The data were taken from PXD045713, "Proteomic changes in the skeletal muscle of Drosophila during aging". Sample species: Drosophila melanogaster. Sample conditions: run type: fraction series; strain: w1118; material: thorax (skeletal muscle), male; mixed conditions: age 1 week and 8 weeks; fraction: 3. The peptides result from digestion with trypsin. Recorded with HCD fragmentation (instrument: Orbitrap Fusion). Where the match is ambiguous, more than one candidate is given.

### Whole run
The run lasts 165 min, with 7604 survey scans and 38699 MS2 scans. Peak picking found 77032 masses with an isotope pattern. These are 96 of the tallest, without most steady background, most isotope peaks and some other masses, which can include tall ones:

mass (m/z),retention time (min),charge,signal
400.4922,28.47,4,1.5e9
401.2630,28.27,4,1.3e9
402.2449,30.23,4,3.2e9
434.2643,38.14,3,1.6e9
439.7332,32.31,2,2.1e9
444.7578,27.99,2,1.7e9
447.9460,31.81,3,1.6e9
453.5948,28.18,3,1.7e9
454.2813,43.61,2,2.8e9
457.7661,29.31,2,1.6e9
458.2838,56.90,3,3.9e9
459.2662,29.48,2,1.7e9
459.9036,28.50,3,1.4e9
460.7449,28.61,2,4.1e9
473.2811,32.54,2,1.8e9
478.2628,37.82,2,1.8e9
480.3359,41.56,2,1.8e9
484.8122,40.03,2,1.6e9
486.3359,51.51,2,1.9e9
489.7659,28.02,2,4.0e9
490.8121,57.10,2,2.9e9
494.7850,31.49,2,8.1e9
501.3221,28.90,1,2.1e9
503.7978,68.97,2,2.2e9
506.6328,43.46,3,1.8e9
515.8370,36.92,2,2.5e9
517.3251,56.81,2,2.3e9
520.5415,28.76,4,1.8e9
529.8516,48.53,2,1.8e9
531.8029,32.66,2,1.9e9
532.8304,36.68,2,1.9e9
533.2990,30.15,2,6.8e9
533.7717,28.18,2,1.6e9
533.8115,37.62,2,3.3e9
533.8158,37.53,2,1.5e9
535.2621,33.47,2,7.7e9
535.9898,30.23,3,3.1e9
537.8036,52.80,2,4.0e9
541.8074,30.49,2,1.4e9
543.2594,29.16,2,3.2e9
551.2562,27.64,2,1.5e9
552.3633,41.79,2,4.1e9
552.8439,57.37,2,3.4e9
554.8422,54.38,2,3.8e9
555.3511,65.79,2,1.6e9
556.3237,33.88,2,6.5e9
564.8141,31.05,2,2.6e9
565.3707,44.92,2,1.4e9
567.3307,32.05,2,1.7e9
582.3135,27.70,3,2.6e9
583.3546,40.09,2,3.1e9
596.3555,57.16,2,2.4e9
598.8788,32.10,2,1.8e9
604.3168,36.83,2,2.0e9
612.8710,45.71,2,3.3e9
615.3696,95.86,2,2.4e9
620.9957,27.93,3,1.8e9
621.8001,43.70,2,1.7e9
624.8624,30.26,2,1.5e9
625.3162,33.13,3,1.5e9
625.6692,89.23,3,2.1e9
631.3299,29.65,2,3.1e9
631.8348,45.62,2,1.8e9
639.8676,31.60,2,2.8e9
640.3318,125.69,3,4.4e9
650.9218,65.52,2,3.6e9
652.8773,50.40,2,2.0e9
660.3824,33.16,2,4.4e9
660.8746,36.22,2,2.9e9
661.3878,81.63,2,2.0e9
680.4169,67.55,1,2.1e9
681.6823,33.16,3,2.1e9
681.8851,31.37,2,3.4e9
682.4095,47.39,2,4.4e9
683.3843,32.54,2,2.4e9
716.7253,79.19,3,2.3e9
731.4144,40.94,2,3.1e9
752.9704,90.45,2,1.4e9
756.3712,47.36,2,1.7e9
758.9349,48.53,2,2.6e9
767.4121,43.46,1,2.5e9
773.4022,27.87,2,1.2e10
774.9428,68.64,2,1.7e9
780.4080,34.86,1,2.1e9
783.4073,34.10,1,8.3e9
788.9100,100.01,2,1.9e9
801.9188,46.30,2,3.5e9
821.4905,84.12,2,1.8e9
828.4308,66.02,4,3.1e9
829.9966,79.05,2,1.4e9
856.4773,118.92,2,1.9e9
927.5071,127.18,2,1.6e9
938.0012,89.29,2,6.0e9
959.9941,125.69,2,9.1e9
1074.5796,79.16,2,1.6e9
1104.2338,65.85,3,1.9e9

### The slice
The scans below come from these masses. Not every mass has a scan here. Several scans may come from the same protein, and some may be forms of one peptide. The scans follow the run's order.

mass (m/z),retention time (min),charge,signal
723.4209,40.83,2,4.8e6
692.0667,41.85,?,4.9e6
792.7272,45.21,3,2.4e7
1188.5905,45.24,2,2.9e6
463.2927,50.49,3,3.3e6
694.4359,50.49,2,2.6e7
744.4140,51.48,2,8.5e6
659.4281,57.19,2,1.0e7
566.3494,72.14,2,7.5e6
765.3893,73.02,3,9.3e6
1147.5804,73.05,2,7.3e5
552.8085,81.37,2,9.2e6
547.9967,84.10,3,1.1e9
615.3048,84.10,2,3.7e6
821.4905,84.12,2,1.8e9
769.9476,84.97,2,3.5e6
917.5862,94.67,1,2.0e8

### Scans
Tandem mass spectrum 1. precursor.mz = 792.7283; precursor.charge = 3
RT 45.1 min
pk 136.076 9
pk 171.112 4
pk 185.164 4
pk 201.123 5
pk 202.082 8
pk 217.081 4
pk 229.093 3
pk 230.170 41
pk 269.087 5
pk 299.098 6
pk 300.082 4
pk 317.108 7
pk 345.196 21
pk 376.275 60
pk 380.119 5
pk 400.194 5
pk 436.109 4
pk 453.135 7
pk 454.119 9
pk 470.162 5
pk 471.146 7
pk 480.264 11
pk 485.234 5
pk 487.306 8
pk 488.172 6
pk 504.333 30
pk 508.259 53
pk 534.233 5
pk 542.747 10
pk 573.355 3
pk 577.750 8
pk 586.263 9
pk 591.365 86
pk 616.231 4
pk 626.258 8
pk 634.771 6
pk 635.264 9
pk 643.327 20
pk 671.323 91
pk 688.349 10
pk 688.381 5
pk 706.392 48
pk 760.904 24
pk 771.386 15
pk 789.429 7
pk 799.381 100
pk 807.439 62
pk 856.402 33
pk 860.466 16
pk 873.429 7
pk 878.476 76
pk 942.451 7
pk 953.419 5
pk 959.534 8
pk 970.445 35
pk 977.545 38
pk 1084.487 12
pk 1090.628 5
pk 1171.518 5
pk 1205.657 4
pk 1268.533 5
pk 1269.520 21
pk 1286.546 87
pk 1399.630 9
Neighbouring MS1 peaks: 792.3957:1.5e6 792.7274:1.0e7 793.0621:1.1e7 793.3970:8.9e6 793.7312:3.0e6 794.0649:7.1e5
Annotation: 376.275 [y1] | 504.333 [y2] | 591.365 [y3] | 706.392 [y4] | 807.439 [y5] | 878.476 [y6] | 977.545 [y7] | 1090.628 [y8] | 1205.657 [y9] | 345.196 [b1] | 508.259 [b2] | 671.323 [b3] | 799.381 [b4] | 856.402 [b5] | 970.445 [b6] | 1084.487 [b7] | 1171.518 [b8] | 1286.546 [b9] | 1399.630 [b10] | 487.306 [y2-NH3] | 573.355 [y3-H2O] | 688.381 [y4-H2O] | 789.429 [y5-H2O] | 860.466 [y6-H2O] | 959.534 [y7-H2O] | 953.419 [b6-NH3] | 1268.533 [b9-H2O] | 1269.520 [b9-NH3] | 480.264 [a2] | 643.327 [a3] | 771.386 [a4] | 942.451 [a6] | 171.112 [int VA] | 202.082 [int NS] | 217.081 [int TD] | 229.093 [int NN] | 299.098 [int NSD-H2O] | 317.108 [int NSD] | 136.076 [imm(Y)] | 230.170 [tag ion]
Match: (tmt)-DYYQGNNSDIVATDSQK(tmt) - 99%
Source protein: Uricase (Uro, P16163)

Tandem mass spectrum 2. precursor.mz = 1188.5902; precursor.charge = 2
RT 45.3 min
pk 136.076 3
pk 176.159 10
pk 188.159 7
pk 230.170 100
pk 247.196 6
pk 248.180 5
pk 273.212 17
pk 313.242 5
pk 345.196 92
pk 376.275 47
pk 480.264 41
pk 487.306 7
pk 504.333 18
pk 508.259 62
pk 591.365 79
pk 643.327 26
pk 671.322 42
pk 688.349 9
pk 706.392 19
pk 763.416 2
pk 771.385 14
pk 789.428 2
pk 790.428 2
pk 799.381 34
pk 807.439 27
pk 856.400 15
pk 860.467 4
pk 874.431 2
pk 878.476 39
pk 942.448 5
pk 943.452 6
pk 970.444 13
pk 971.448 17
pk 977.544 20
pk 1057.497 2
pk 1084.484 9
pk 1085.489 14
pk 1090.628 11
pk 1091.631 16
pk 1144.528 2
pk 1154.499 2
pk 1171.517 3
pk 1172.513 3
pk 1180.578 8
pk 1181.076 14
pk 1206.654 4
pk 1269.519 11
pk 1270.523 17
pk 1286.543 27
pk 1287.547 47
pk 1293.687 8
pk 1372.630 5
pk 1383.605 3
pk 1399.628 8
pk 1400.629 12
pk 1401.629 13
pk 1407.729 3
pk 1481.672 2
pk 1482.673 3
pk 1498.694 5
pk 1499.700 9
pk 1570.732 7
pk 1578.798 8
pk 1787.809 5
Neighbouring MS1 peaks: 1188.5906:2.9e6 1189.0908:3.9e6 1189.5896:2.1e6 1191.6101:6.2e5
The same neutral mass as scan 1, in a different charge state and at about the same time. The peaks in common include scan 1's y1, y2, y3, y4, y5, y6, y7 and y8.
Annotation: 376.275 [y1] | 504.333 [y2] | 591.365 [y3] | 706.392 [y4] | 807.439 [y5] | 878.476 [y6] | 977.544 [y7] | 1090.628 [y8] | 345.196 [b1] | 508.259 [b2] | 671.322 [b3] | 799.381 [b4] | 856.400 [b5] | 970.444 [b6] | 1084.484 [b7] | 1171.517 [b8] | 1286.543 [b9] | 1399.628 [b10] | 1498.694 [b11] | 487.306 [y2-NH3] | 789.428 [y5-H2O] | 860.467 [y6-H2O] | 1154.499 [b8-NH3] | 1269.519 [b9-NH3] | 1481.672 [b11-NH3] | 480.264 [a2] | 643.327 [a3] | 771.385 [a4] | 942.448 [a6] | 136.076 [imm(Y)] | 230.170 [tag ion] | 790.428 [y5-H2O 13C] | 943.452 [a6 13C] | 1172.513 [b8 13C] | 1270.523 [b9-NH3 13C] | 1400.629 [b10 13C] | 1401.629 [b10 13C2] | 1482.673 [b11-NH3 13C]
Match: (tmt)-DYYQGNNSDIVATDSQK(tmt) - 99%
Source protein: Uricase (Uro, P16163)

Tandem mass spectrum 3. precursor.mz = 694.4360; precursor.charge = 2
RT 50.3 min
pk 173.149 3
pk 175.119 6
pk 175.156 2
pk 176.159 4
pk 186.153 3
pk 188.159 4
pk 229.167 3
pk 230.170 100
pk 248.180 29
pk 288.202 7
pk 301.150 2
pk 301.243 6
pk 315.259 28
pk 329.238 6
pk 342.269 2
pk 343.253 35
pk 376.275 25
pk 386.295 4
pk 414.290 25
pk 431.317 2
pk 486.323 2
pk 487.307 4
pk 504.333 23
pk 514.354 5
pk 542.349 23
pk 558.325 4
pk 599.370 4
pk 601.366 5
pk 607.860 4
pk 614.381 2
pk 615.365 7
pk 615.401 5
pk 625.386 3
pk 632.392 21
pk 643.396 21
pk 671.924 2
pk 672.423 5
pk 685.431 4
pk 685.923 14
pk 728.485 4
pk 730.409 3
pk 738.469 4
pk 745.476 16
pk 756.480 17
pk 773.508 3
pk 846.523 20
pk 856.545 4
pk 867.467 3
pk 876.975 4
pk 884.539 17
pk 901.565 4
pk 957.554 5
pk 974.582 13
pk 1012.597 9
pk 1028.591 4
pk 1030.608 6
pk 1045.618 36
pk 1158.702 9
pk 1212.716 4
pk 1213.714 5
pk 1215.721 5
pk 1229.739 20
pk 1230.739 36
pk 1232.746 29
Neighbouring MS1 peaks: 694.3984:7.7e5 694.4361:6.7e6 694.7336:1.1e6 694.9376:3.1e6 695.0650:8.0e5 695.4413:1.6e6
Annotation: 376.275 [y1] | 504.333 [y2] | 632.392 [y3] | 745.476 [y4] | 846.523 [y5] | 974.582 [y6] | 1045.618 [y7] | 343.253 [b1] | 414.290 [b2] | 542.349 [b3] | 643.396 [b4] | 756.480 [b5] | 884.539 [b6] | 1012.597 [b7] | 486.323 [y2-H2O] | 487.307 [y2-NH3] | 614.381 [y3-H2O] | 615.365 [y3-NH3] | 957.554 [y6-NH3] | 1028.591 [y7-NH3] | 625.386 [b4-H2O] | 738.469 [b5-H2O] | 315.259 [a1] | 386.295 [a2] | 514.354 [a3] | 615.401 [a4] | 728.485 [a5] | 856.545 [a6] | 685.431 [precursor-H2O(2+)] | 685.923 [precursor-NH3(2+)] | 301.150 [int AQT] | 230.170 [tag ion]
Match: (tmt)-IAQTLQQK(tmt) - 99%
Source protein: Calcium-transporting ATPase (PMCA, Q59DP9)

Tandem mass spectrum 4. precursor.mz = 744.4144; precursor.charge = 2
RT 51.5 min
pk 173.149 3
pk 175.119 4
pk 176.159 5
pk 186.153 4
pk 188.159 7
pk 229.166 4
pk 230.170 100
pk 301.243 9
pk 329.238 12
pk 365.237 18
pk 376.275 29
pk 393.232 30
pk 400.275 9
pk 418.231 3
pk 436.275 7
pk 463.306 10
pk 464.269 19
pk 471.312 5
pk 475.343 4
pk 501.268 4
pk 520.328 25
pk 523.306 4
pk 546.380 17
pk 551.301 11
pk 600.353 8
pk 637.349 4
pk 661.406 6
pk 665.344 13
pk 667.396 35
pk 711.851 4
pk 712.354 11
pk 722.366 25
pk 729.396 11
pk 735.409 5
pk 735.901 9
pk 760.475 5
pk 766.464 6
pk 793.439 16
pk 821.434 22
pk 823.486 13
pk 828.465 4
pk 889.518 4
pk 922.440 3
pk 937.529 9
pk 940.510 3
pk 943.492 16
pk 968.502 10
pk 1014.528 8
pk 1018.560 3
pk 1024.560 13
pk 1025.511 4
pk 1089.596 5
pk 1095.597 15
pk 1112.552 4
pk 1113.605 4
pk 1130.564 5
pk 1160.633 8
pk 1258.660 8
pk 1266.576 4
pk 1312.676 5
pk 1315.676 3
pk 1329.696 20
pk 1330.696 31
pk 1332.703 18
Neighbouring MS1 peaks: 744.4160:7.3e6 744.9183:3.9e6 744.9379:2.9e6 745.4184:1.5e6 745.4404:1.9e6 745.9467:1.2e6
Annotation: 376.275 [y1] | 463.306 [y2] | 520.328 [y3] | 667.396 [y4] | 766.464 [y5] | 823.486 [y6] | 937.529 [y7] | 1024.560 [y8] | 1095.597 [y9] | 393.232 [b1] | 464.269 [b2] | 551.301 [b3] | 665.344 [b4] | 722.366 [b5] | 821.434 [b6] | 968.502 [b7] | 1112.552 [b9] | 365.237 [a1] | 436.275 [a2] | 523.306 [a3] | 637.349 [a4] | 793.439 [a6] | 940.510 [a7] | 735.409 [precursor-H2O(2+)] | 735.901 [precursor-NH3(2+)] | 230.170 [tag ion]
Match: (tmt)-YASNGVFGSK(tmt) - 99%
Source protein: Nuclear protein localization protein 4 homolog (Npl4, Q9VBP9)
Probably co-isolated: (tmt)-VAAEEVDAVK(tmt) [z=2] - 400.275 [b2] | 471.312 [b3] | 475.343 [y2] | 546.380 [y3] | 600.353 [b4] | 661.406 [y4] | 729.396 [b5] | 760.475 [y5] | 828.465 [b6] | 889.518 [y6] | 943.492 [b7] | 1014.528 [b8] | 1018.560 [y7] | 1089.596 [y8] | 1160.633 [y9]

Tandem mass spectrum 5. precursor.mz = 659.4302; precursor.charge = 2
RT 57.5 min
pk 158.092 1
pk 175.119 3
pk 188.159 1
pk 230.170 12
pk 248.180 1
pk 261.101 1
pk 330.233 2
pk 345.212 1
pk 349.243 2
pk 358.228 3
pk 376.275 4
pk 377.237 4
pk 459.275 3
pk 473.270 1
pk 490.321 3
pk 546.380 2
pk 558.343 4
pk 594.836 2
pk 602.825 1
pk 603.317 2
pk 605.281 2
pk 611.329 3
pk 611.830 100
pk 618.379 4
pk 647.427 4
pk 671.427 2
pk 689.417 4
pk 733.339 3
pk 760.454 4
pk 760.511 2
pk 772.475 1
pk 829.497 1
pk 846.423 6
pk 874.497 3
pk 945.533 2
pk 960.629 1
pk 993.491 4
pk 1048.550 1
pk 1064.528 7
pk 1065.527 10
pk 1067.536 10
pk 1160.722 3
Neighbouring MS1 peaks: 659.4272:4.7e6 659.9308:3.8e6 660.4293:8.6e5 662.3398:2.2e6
Annotation: 376.275 [y1] | 546.380 [y3] | 647.427 [y4] | 760.511 [y5] | 960.629 [y7] | 358.228 [b1] | 459.275 [b2] | 558.343 [b3] | 671.427 [b4] | 772.475 [b5] | 829.497 [b6] | 330.233 [a1] | 230.170 [tag ion]
Match: (tmt)-QTVITGIK(tmt) - 90%
Source protein: Uricase (Uro, P16163)

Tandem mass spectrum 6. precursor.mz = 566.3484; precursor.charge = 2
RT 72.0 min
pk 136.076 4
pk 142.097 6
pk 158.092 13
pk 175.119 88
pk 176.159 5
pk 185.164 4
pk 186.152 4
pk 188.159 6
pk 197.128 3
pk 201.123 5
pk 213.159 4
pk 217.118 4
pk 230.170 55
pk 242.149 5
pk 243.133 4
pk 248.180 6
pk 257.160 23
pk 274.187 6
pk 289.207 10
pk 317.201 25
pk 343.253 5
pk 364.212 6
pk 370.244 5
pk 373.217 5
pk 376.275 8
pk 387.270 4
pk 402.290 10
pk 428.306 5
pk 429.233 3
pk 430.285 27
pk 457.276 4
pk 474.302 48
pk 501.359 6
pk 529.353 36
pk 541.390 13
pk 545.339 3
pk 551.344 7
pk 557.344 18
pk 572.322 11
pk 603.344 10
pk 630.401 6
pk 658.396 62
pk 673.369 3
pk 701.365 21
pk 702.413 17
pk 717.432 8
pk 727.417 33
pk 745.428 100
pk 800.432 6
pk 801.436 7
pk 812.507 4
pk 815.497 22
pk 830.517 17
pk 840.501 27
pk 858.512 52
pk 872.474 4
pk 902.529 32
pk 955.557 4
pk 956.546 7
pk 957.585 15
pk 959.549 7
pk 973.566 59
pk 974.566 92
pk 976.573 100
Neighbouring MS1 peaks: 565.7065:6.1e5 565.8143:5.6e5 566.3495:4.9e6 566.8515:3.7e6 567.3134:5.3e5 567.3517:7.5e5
Annotation: 175.119 [y1] | 274.187 [y2] | 387.270 [y3] | 474.302 [y4] | 603.344 [y5] | 702.413 [y6] | 815.497 [y7] | 317.201 [b1] | 430.285 [b2] | 529.353 [b3] | 658.396 [b4] | 745.428 [b5] | 858.512 [b6] | 957.585 [b7] | 158.092 [y1-NH3] | 257.160 [y2-NH3] | 370.244 [y3-NH3] | 457.276 [y4-NH3] | 727.417 [b5-H2O] | 840.501 [b6-H2O] | 289.207 [a1] | 402.290 [a2] | 501.359 [a3] | 630.401 [a4] | 717.432 [a5] | 830.517 [a6] | 557.344 [precursor-H2O(2+)] | 185.164 [int LV-CO] | 201.123 [int SL] | 213.159 [int LV] | 429.233 [int LVES] | 230.170 [tag ion]
Match: (tmt)-SLVESLVR - 99%
Source protein: Trimethyllysine dioxygenase, mitochondrial (CG4335, Q4V6C2)

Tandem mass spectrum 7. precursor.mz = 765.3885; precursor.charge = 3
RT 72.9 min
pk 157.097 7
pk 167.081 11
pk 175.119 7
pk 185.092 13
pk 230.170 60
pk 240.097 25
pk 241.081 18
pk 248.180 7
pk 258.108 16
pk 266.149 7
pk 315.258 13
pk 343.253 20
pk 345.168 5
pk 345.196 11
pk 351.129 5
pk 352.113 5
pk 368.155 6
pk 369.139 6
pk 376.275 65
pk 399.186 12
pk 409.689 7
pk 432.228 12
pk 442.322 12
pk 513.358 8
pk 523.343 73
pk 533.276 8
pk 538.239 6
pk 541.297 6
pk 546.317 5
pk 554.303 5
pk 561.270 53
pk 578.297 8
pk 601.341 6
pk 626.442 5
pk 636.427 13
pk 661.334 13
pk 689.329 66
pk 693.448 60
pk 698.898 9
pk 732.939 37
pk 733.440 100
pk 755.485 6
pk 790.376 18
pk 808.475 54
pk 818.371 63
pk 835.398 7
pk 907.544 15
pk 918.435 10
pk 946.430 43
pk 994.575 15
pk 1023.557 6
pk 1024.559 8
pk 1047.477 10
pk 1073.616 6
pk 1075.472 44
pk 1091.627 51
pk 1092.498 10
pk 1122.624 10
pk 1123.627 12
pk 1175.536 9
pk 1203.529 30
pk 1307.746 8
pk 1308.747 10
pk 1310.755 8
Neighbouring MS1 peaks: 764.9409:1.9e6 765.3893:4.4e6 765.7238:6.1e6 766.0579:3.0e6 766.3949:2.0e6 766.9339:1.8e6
Annotation: 376.275 [y1] | 523.343 [y2] | 636.427 [y3] | 693.448 [y4] | 808.475 [y5] | 907.544 [y6] | 994.575 [y7] | 1091.627 [y8] | 546.317 [y8(2+)] | 345.196 [b1] | 432.228 [b2] | 561.270 [b3] | 689.329 [b4] | 818.371 [b5] | 946.430 [b6] | 1075.472 [b7] | 1203.529 [b8] | 1073.616 [y8-H2O] | 601.341 [y9-H2O(2+)] | 533.276 [a3] | 661.334 [a4] | 790.376 [a5] | 918.435 [a6] | 1047.477 [a7] | 1175.536 [a8] | 157.097 [int PS-CO] | 167.081 [int PS-H2O] | 185.092 [int PS] | 240.097 [int EQ-H2O] | 258.108 [int EQ] | 399.186 [int PSVD] | 230.170 [tag ion]
Match: (tmt)-DSEQEQEQPSVDGLFK(tmt) - 99%
Source protein: GH05406p (mRpS30, Q9VXP3)

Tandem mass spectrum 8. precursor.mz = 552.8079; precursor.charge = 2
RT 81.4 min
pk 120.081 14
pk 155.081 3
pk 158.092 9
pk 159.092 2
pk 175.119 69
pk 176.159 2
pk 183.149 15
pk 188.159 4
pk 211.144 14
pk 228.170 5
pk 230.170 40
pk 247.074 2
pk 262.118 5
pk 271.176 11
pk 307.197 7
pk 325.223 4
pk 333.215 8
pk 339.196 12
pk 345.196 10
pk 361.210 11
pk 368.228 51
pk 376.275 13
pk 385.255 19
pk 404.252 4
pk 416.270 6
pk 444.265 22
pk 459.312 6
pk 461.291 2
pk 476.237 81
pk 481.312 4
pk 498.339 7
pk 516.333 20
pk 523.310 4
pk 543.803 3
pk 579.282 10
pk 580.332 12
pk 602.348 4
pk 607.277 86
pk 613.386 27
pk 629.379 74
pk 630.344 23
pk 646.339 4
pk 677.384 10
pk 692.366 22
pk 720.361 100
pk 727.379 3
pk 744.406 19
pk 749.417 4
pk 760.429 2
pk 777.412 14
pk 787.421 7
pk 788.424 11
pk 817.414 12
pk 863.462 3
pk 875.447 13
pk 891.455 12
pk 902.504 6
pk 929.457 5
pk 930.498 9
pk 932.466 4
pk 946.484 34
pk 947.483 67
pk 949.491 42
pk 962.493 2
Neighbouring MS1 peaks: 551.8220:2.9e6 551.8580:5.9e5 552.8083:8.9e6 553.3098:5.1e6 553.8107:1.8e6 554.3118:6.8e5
Annotation: 175.119 [y1] | 385.255 [y3] | 498.339 [y4] | 629.379 [y5] | 744.406 [y6] | 361.210 [b1] | 476.237 [b2] | 607.277 [b3] | 720.361 [b4] | 817.414 [b5] | 930.498 [b6] | 158.092 [y1-NH3] | 271.176 [y2-NH3] | 368.228 [y3-NH3] | 481.312 [y4-NH3] | 727.379 [y6-NH3] | 333.215 [a1] | 579.282 [a3] | 692.366 [a4] | 902.504 [a6] | 543.803 [precursor-H2O(2+)] | 183.149 [int LP-CO] | 211.144 [int LP] | 247.074 [int DM] | 230.170 [tag ion]
Match: (tmt)-MDMLPLR - 99%
Source protein: Nuclear protein localization protein 4 homolog (Npl4, Q9VBP9)

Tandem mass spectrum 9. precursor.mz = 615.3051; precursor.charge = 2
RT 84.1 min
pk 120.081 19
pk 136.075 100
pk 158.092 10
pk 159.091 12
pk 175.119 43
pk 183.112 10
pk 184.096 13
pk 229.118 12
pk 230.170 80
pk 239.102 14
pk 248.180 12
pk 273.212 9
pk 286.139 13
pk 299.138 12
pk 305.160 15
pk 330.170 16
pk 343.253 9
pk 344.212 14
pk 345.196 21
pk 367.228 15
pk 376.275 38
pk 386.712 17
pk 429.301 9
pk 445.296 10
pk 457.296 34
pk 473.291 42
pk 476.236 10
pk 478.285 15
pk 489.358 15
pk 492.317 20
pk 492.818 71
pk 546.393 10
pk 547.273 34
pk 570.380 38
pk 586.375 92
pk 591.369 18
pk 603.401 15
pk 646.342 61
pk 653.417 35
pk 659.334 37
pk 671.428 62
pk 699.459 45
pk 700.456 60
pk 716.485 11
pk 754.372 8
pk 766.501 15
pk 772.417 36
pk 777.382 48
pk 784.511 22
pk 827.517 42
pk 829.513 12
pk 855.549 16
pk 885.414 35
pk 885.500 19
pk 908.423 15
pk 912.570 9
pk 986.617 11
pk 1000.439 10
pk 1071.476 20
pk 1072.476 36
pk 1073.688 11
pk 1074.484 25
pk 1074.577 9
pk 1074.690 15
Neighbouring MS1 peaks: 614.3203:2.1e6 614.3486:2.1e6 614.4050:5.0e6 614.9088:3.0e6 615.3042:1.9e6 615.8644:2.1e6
Annotation: 175.119 [y1] | 754.372 [y6] | 885.414 [y7] | 345.196 [b1] | 476.236 [b2] | 547.273 [b3] | 646.342 [b4] | 777.382 [b5] | 908.423 [b6] | 158.092 [y1-NH3] | 305.160 [y2-NH3] | 120.081 [imm(F)] | 230.170 [tag ion]
Match: (tmt)-DMAVMMFR - 99%
Source protein: Heat shock protein 83 (Gp93, Q9VAY2)

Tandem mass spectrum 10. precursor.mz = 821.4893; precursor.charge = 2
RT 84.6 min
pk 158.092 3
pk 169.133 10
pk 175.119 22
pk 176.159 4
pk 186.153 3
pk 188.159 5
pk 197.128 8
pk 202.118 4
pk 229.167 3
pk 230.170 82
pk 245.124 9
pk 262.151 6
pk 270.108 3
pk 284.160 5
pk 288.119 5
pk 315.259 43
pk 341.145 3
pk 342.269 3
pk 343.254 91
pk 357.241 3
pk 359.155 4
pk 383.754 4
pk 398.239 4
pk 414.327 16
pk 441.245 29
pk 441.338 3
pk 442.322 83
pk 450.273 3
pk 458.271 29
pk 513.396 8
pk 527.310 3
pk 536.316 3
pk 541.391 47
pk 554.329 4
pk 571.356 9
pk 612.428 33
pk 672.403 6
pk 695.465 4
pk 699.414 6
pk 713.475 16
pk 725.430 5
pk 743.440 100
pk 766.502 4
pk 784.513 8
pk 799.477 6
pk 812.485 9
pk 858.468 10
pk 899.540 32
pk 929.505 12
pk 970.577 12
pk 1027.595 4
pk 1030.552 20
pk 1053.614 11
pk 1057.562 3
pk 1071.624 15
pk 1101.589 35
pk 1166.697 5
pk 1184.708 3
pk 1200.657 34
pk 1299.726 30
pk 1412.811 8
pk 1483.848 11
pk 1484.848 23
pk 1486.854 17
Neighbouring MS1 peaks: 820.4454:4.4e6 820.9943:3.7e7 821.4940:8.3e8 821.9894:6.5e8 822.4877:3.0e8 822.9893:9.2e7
Annotation: 175.119 [y1] | 262.151 [y2] | 458.271 [y4] | 571.356 [y5] | 672.403 [y6] | 743.440 [y7] | 858.468 [y8] | 929.505 [y9] | 1030.552 [y10] | 1101.589 [y11] | 1200.657 [y12] | 1299.726 [y13] | 343.254 [b1] | 442.322 [b2] | 541.391 [b3] | 612.428 [b4] | 713.475 [b5] | 784.513 [b6] | 899.540 [b7] | 970.577 [b8] | 1071.624 [b9] | 1184.708 [b10] | 158.092 [y1-NH3] | 245.124 [y2-NH3] | 441.245 [y4-NH3] | 554.329 [y5-NH3] | 725.430 [y7-H2O] | 695.465 [b5-H2O] | 766.502 [b6-H2O] | 1053.614 [b9-H2O] | 1166.697 [b10-H2O] | 315.259 [a1] | 414.327 [a2] | 513.396 [a3] | 812.485 [precursor-H2O(2+)] | 169.133 [int PV-CO] | 197.128 [int PV] | 270.108 [int TAD-H2O] | 284.160 [int PVS] | 288.119 [int TAD] | 359.155 [int ATAD] | 230.170 [tag ion]
Match: (tmt)-LVVATADATLPVSR - 99%
Source protein: AT02348p (UQCR-C2, Q9VV75)

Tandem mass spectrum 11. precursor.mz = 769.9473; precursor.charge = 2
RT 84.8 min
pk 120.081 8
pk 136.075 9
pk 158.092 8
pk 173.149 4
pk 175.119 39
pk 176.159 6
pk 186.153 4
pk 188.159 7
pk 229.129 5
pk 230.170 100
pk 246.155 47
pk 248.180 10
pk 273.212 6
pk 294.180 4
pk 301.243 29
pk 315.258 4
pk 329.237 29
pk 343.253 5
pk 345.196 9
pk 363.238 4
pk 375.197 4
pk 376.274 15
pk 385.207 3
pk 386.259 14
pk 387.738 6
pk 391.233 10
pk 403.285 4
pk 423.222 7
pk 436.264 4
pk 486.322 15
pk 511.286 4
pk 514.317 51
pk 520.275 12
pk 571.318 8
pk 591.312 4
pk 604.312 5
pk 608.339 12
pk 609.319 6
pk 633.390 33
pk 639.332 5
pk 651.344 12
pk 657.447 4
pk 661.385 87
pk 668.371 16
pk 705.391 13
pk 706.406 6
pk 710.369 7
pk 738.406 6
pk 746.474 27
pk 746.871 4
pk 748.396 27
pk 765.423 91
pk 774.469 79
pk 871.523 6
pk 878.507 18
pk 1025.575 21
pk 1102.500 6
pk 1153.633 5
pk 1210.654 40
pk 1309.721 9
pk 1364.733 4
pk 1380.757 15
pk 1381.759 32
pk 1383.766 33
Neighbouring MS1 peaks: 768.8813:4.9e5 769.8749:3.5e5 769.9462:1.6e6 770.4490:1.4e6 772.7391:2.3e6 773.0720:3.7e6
Annotation: 175.119 [y1] | 246.155 [y2] | 375.197 [y3] | 571.318 [y5] | 668.371 [y6] | 765.423 [y7] | 878.507 [y8] | 1025.575 [y9] | 1153.633 [y10] | 1210.654 [y11] | 329.237 [b1] | 386.259 [b2] | 514.317 [b3] | 661.385 [b4] | 774.469 [b5] | 871.523 [b6] | 158.092 [y1-NH3] | 229.129 [y2-NH3] | 651.344 [y6-NH3] | 748.396 [y7-NH3] | 301.243 [a1] | 486.322 [a3] | 633.390 [a4] | 746.474 [a5] | 294.180 [int PPV] | 391.233 [int PPPV] | 423.222 [int PPVE] | 520.275 [int PPPVE] | 591.312 [int PPPVEA] | 120.081 [imm(F)] | 230.170 [tag ion]
Match: (tmt)-VGQFLPPPVEAR - 99%
Source protein: Glycoprotein-N-acetylgalactosamine 3-beta-galactosyltransferase 1 (Dmel\CG8708, Q7JRF9)

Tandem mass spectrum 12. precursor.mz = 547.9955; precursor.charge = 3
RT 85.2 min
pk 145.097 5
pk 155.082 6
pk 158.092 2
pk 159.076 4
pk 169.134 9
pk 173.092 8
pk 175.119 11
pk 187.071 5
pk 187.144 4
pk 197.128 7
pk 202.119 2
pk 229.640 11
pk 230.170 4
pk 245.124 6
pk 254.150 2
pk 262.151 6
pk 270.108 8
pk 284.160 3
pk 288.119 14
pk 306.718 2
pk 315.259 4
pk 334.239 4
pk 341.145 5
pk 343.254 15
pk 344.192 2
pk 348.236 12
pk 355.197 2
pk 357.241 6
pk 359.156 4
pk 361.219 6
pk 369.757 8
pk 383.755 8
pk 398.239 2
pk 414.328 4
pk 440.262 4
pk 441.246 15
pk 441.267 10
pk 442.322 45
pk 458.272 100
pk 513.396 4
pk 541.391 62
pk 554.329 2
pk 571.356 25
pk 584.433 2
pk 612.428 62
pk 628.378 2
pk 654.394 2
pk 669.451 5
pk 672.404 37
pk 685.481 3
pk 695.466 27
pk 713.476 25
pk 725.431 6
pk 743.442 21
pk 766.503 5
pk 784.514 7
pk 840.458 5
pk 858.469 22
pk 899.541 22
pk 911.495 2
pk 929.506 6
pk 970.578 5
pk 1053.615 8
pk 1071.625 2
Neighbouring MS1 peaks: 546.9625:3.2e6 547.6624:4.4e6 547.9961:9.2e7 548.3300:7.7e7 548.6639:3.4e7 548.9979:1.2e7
The same neutral mass as scan 10, at another charge. The peaks in common include scan 10's y1, y2, y4, y5, y6, y7, y8 and y9.
Annotation: 175.119 [y1] | 262.151 [y2] | 361.219 [y3] | 458.272 [y4] | 229.640 [y4(2+)] | 571.356 [y5] | 672.404 [y6] | 743.442 [y7] | 858.469 [y8] | 929.506 [y9] | 343.254 [b1] | 442.322 [b2] | 541.391 [b3] | 612.428 [b4] | 713.476 [b5] | 784.514 [b6] | 899.541 [b7] | 970.578 [b8] | 1071.625 [b9] | 158.092 [y1-NH3] | 245.124 [y2-NH3] | 344.192 [y3-NH3] | 440.262 [y4-H2O] | 441.246 [y4-NH3] | 554.329 [y5-NH3] | 654.394 [y6-H2O] | 725.431 [y7-H2O] | 840.458 [y8-H2O] | 911.495 [y9-H2O] | 695.466 [b5-H2O] | 766.503 [b6-H2O] | 1053.615 [b9-H2O] | 315.259 [a1] | 414.328 [a2] | 513.396 [a3] | 584.433 [a4] | 685.481 [a5] | 145.097 [int AT-CO] | 155.082 [int AT-H2O] | 159.076 [int AD-CO] | 169.134 [int PV-CO] | 173.092 [int AT] | 187.071 [int AD] | 197.128 [int PV] | 270.108 [int TAD-H2O] | 284.160 [int PVS] | 288.119 [int TAD] | 359.156 [int ATAD] | 230.170 [tag ion]
Match: (tmt)-LVVATADATLPVSR - 99%
Source protein: AT02348p (UQCR-C2, Q9VV75)

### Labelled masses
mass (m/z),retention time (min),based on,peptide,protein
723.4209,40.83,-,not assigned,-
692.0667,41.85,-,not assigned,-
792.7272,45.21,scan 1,(tmt)-DYYQGNNSDIVATDSQK(tmt),Uro
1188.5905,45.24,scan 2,(tmt)-DYYQGNNSDIVATDSQK(tmt),Uro
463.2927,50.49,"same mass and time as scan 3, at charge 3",(tmt)-IAQTLQQK(tmt),PMCA
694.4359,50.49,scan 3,(tmt)-IAQTLQQK(tmt),PMCA
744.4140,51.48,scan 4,(tmt)-YASNGVFGSK(tmt),Npl4
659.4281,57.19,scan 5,(tmt)-QTVITGIK(tmt),Uro
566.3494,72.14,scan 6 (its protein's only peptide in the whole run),(tmt)-SLVESLVR,"Trimethyllysine dioxygenase, mitochondrial (Q4V6C2) (rests on one peptide)"
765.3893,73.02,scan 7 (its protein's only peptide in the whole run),(tmt)-DSEQEQEQPSVDGLFK(tmt),mRpS30 (rests on one peptide)
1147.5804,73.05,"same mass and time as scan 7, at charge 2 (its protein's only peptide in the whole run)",(tmt)-DSEQEQEQPSVDGLFK(tmt),mRpS30 (rests on one peptide)
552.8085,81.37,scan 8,(tmt)-MDMLPLR,Npl4
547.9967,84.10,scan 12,(tmt)-LVVATADATLPVSR,UQCR-C2
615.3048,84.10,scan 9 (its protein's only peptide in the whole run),(tmt)-DMAVMMFR,Gp93 (rests on one peptide)
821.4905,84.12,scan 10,(tmt)-LVVATADATLPVSR,UQCR-C2
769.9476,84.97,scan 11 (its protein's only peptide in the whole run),(tmt)-VGQFLPPPVEAR,Glycoprotein-N-acetylgalactosamine 3-beta-galactosyltransferase 1 (Q7JRF9) (rests on one peptide)
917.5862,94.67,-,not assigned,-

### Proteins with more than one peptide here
- Scans 1, 2 and 5: 2 peptides of Uricase (Uro, P16163). These scans cover residues 74-90 and 195-202 of its 352 residues.
- Scans 4 and 8: 2 peptides of Nuclear protein localization protein 4 homolog (Npl4, Q9VBP9). These scans cover residues 391-400 and 552-558 of its 652 residues.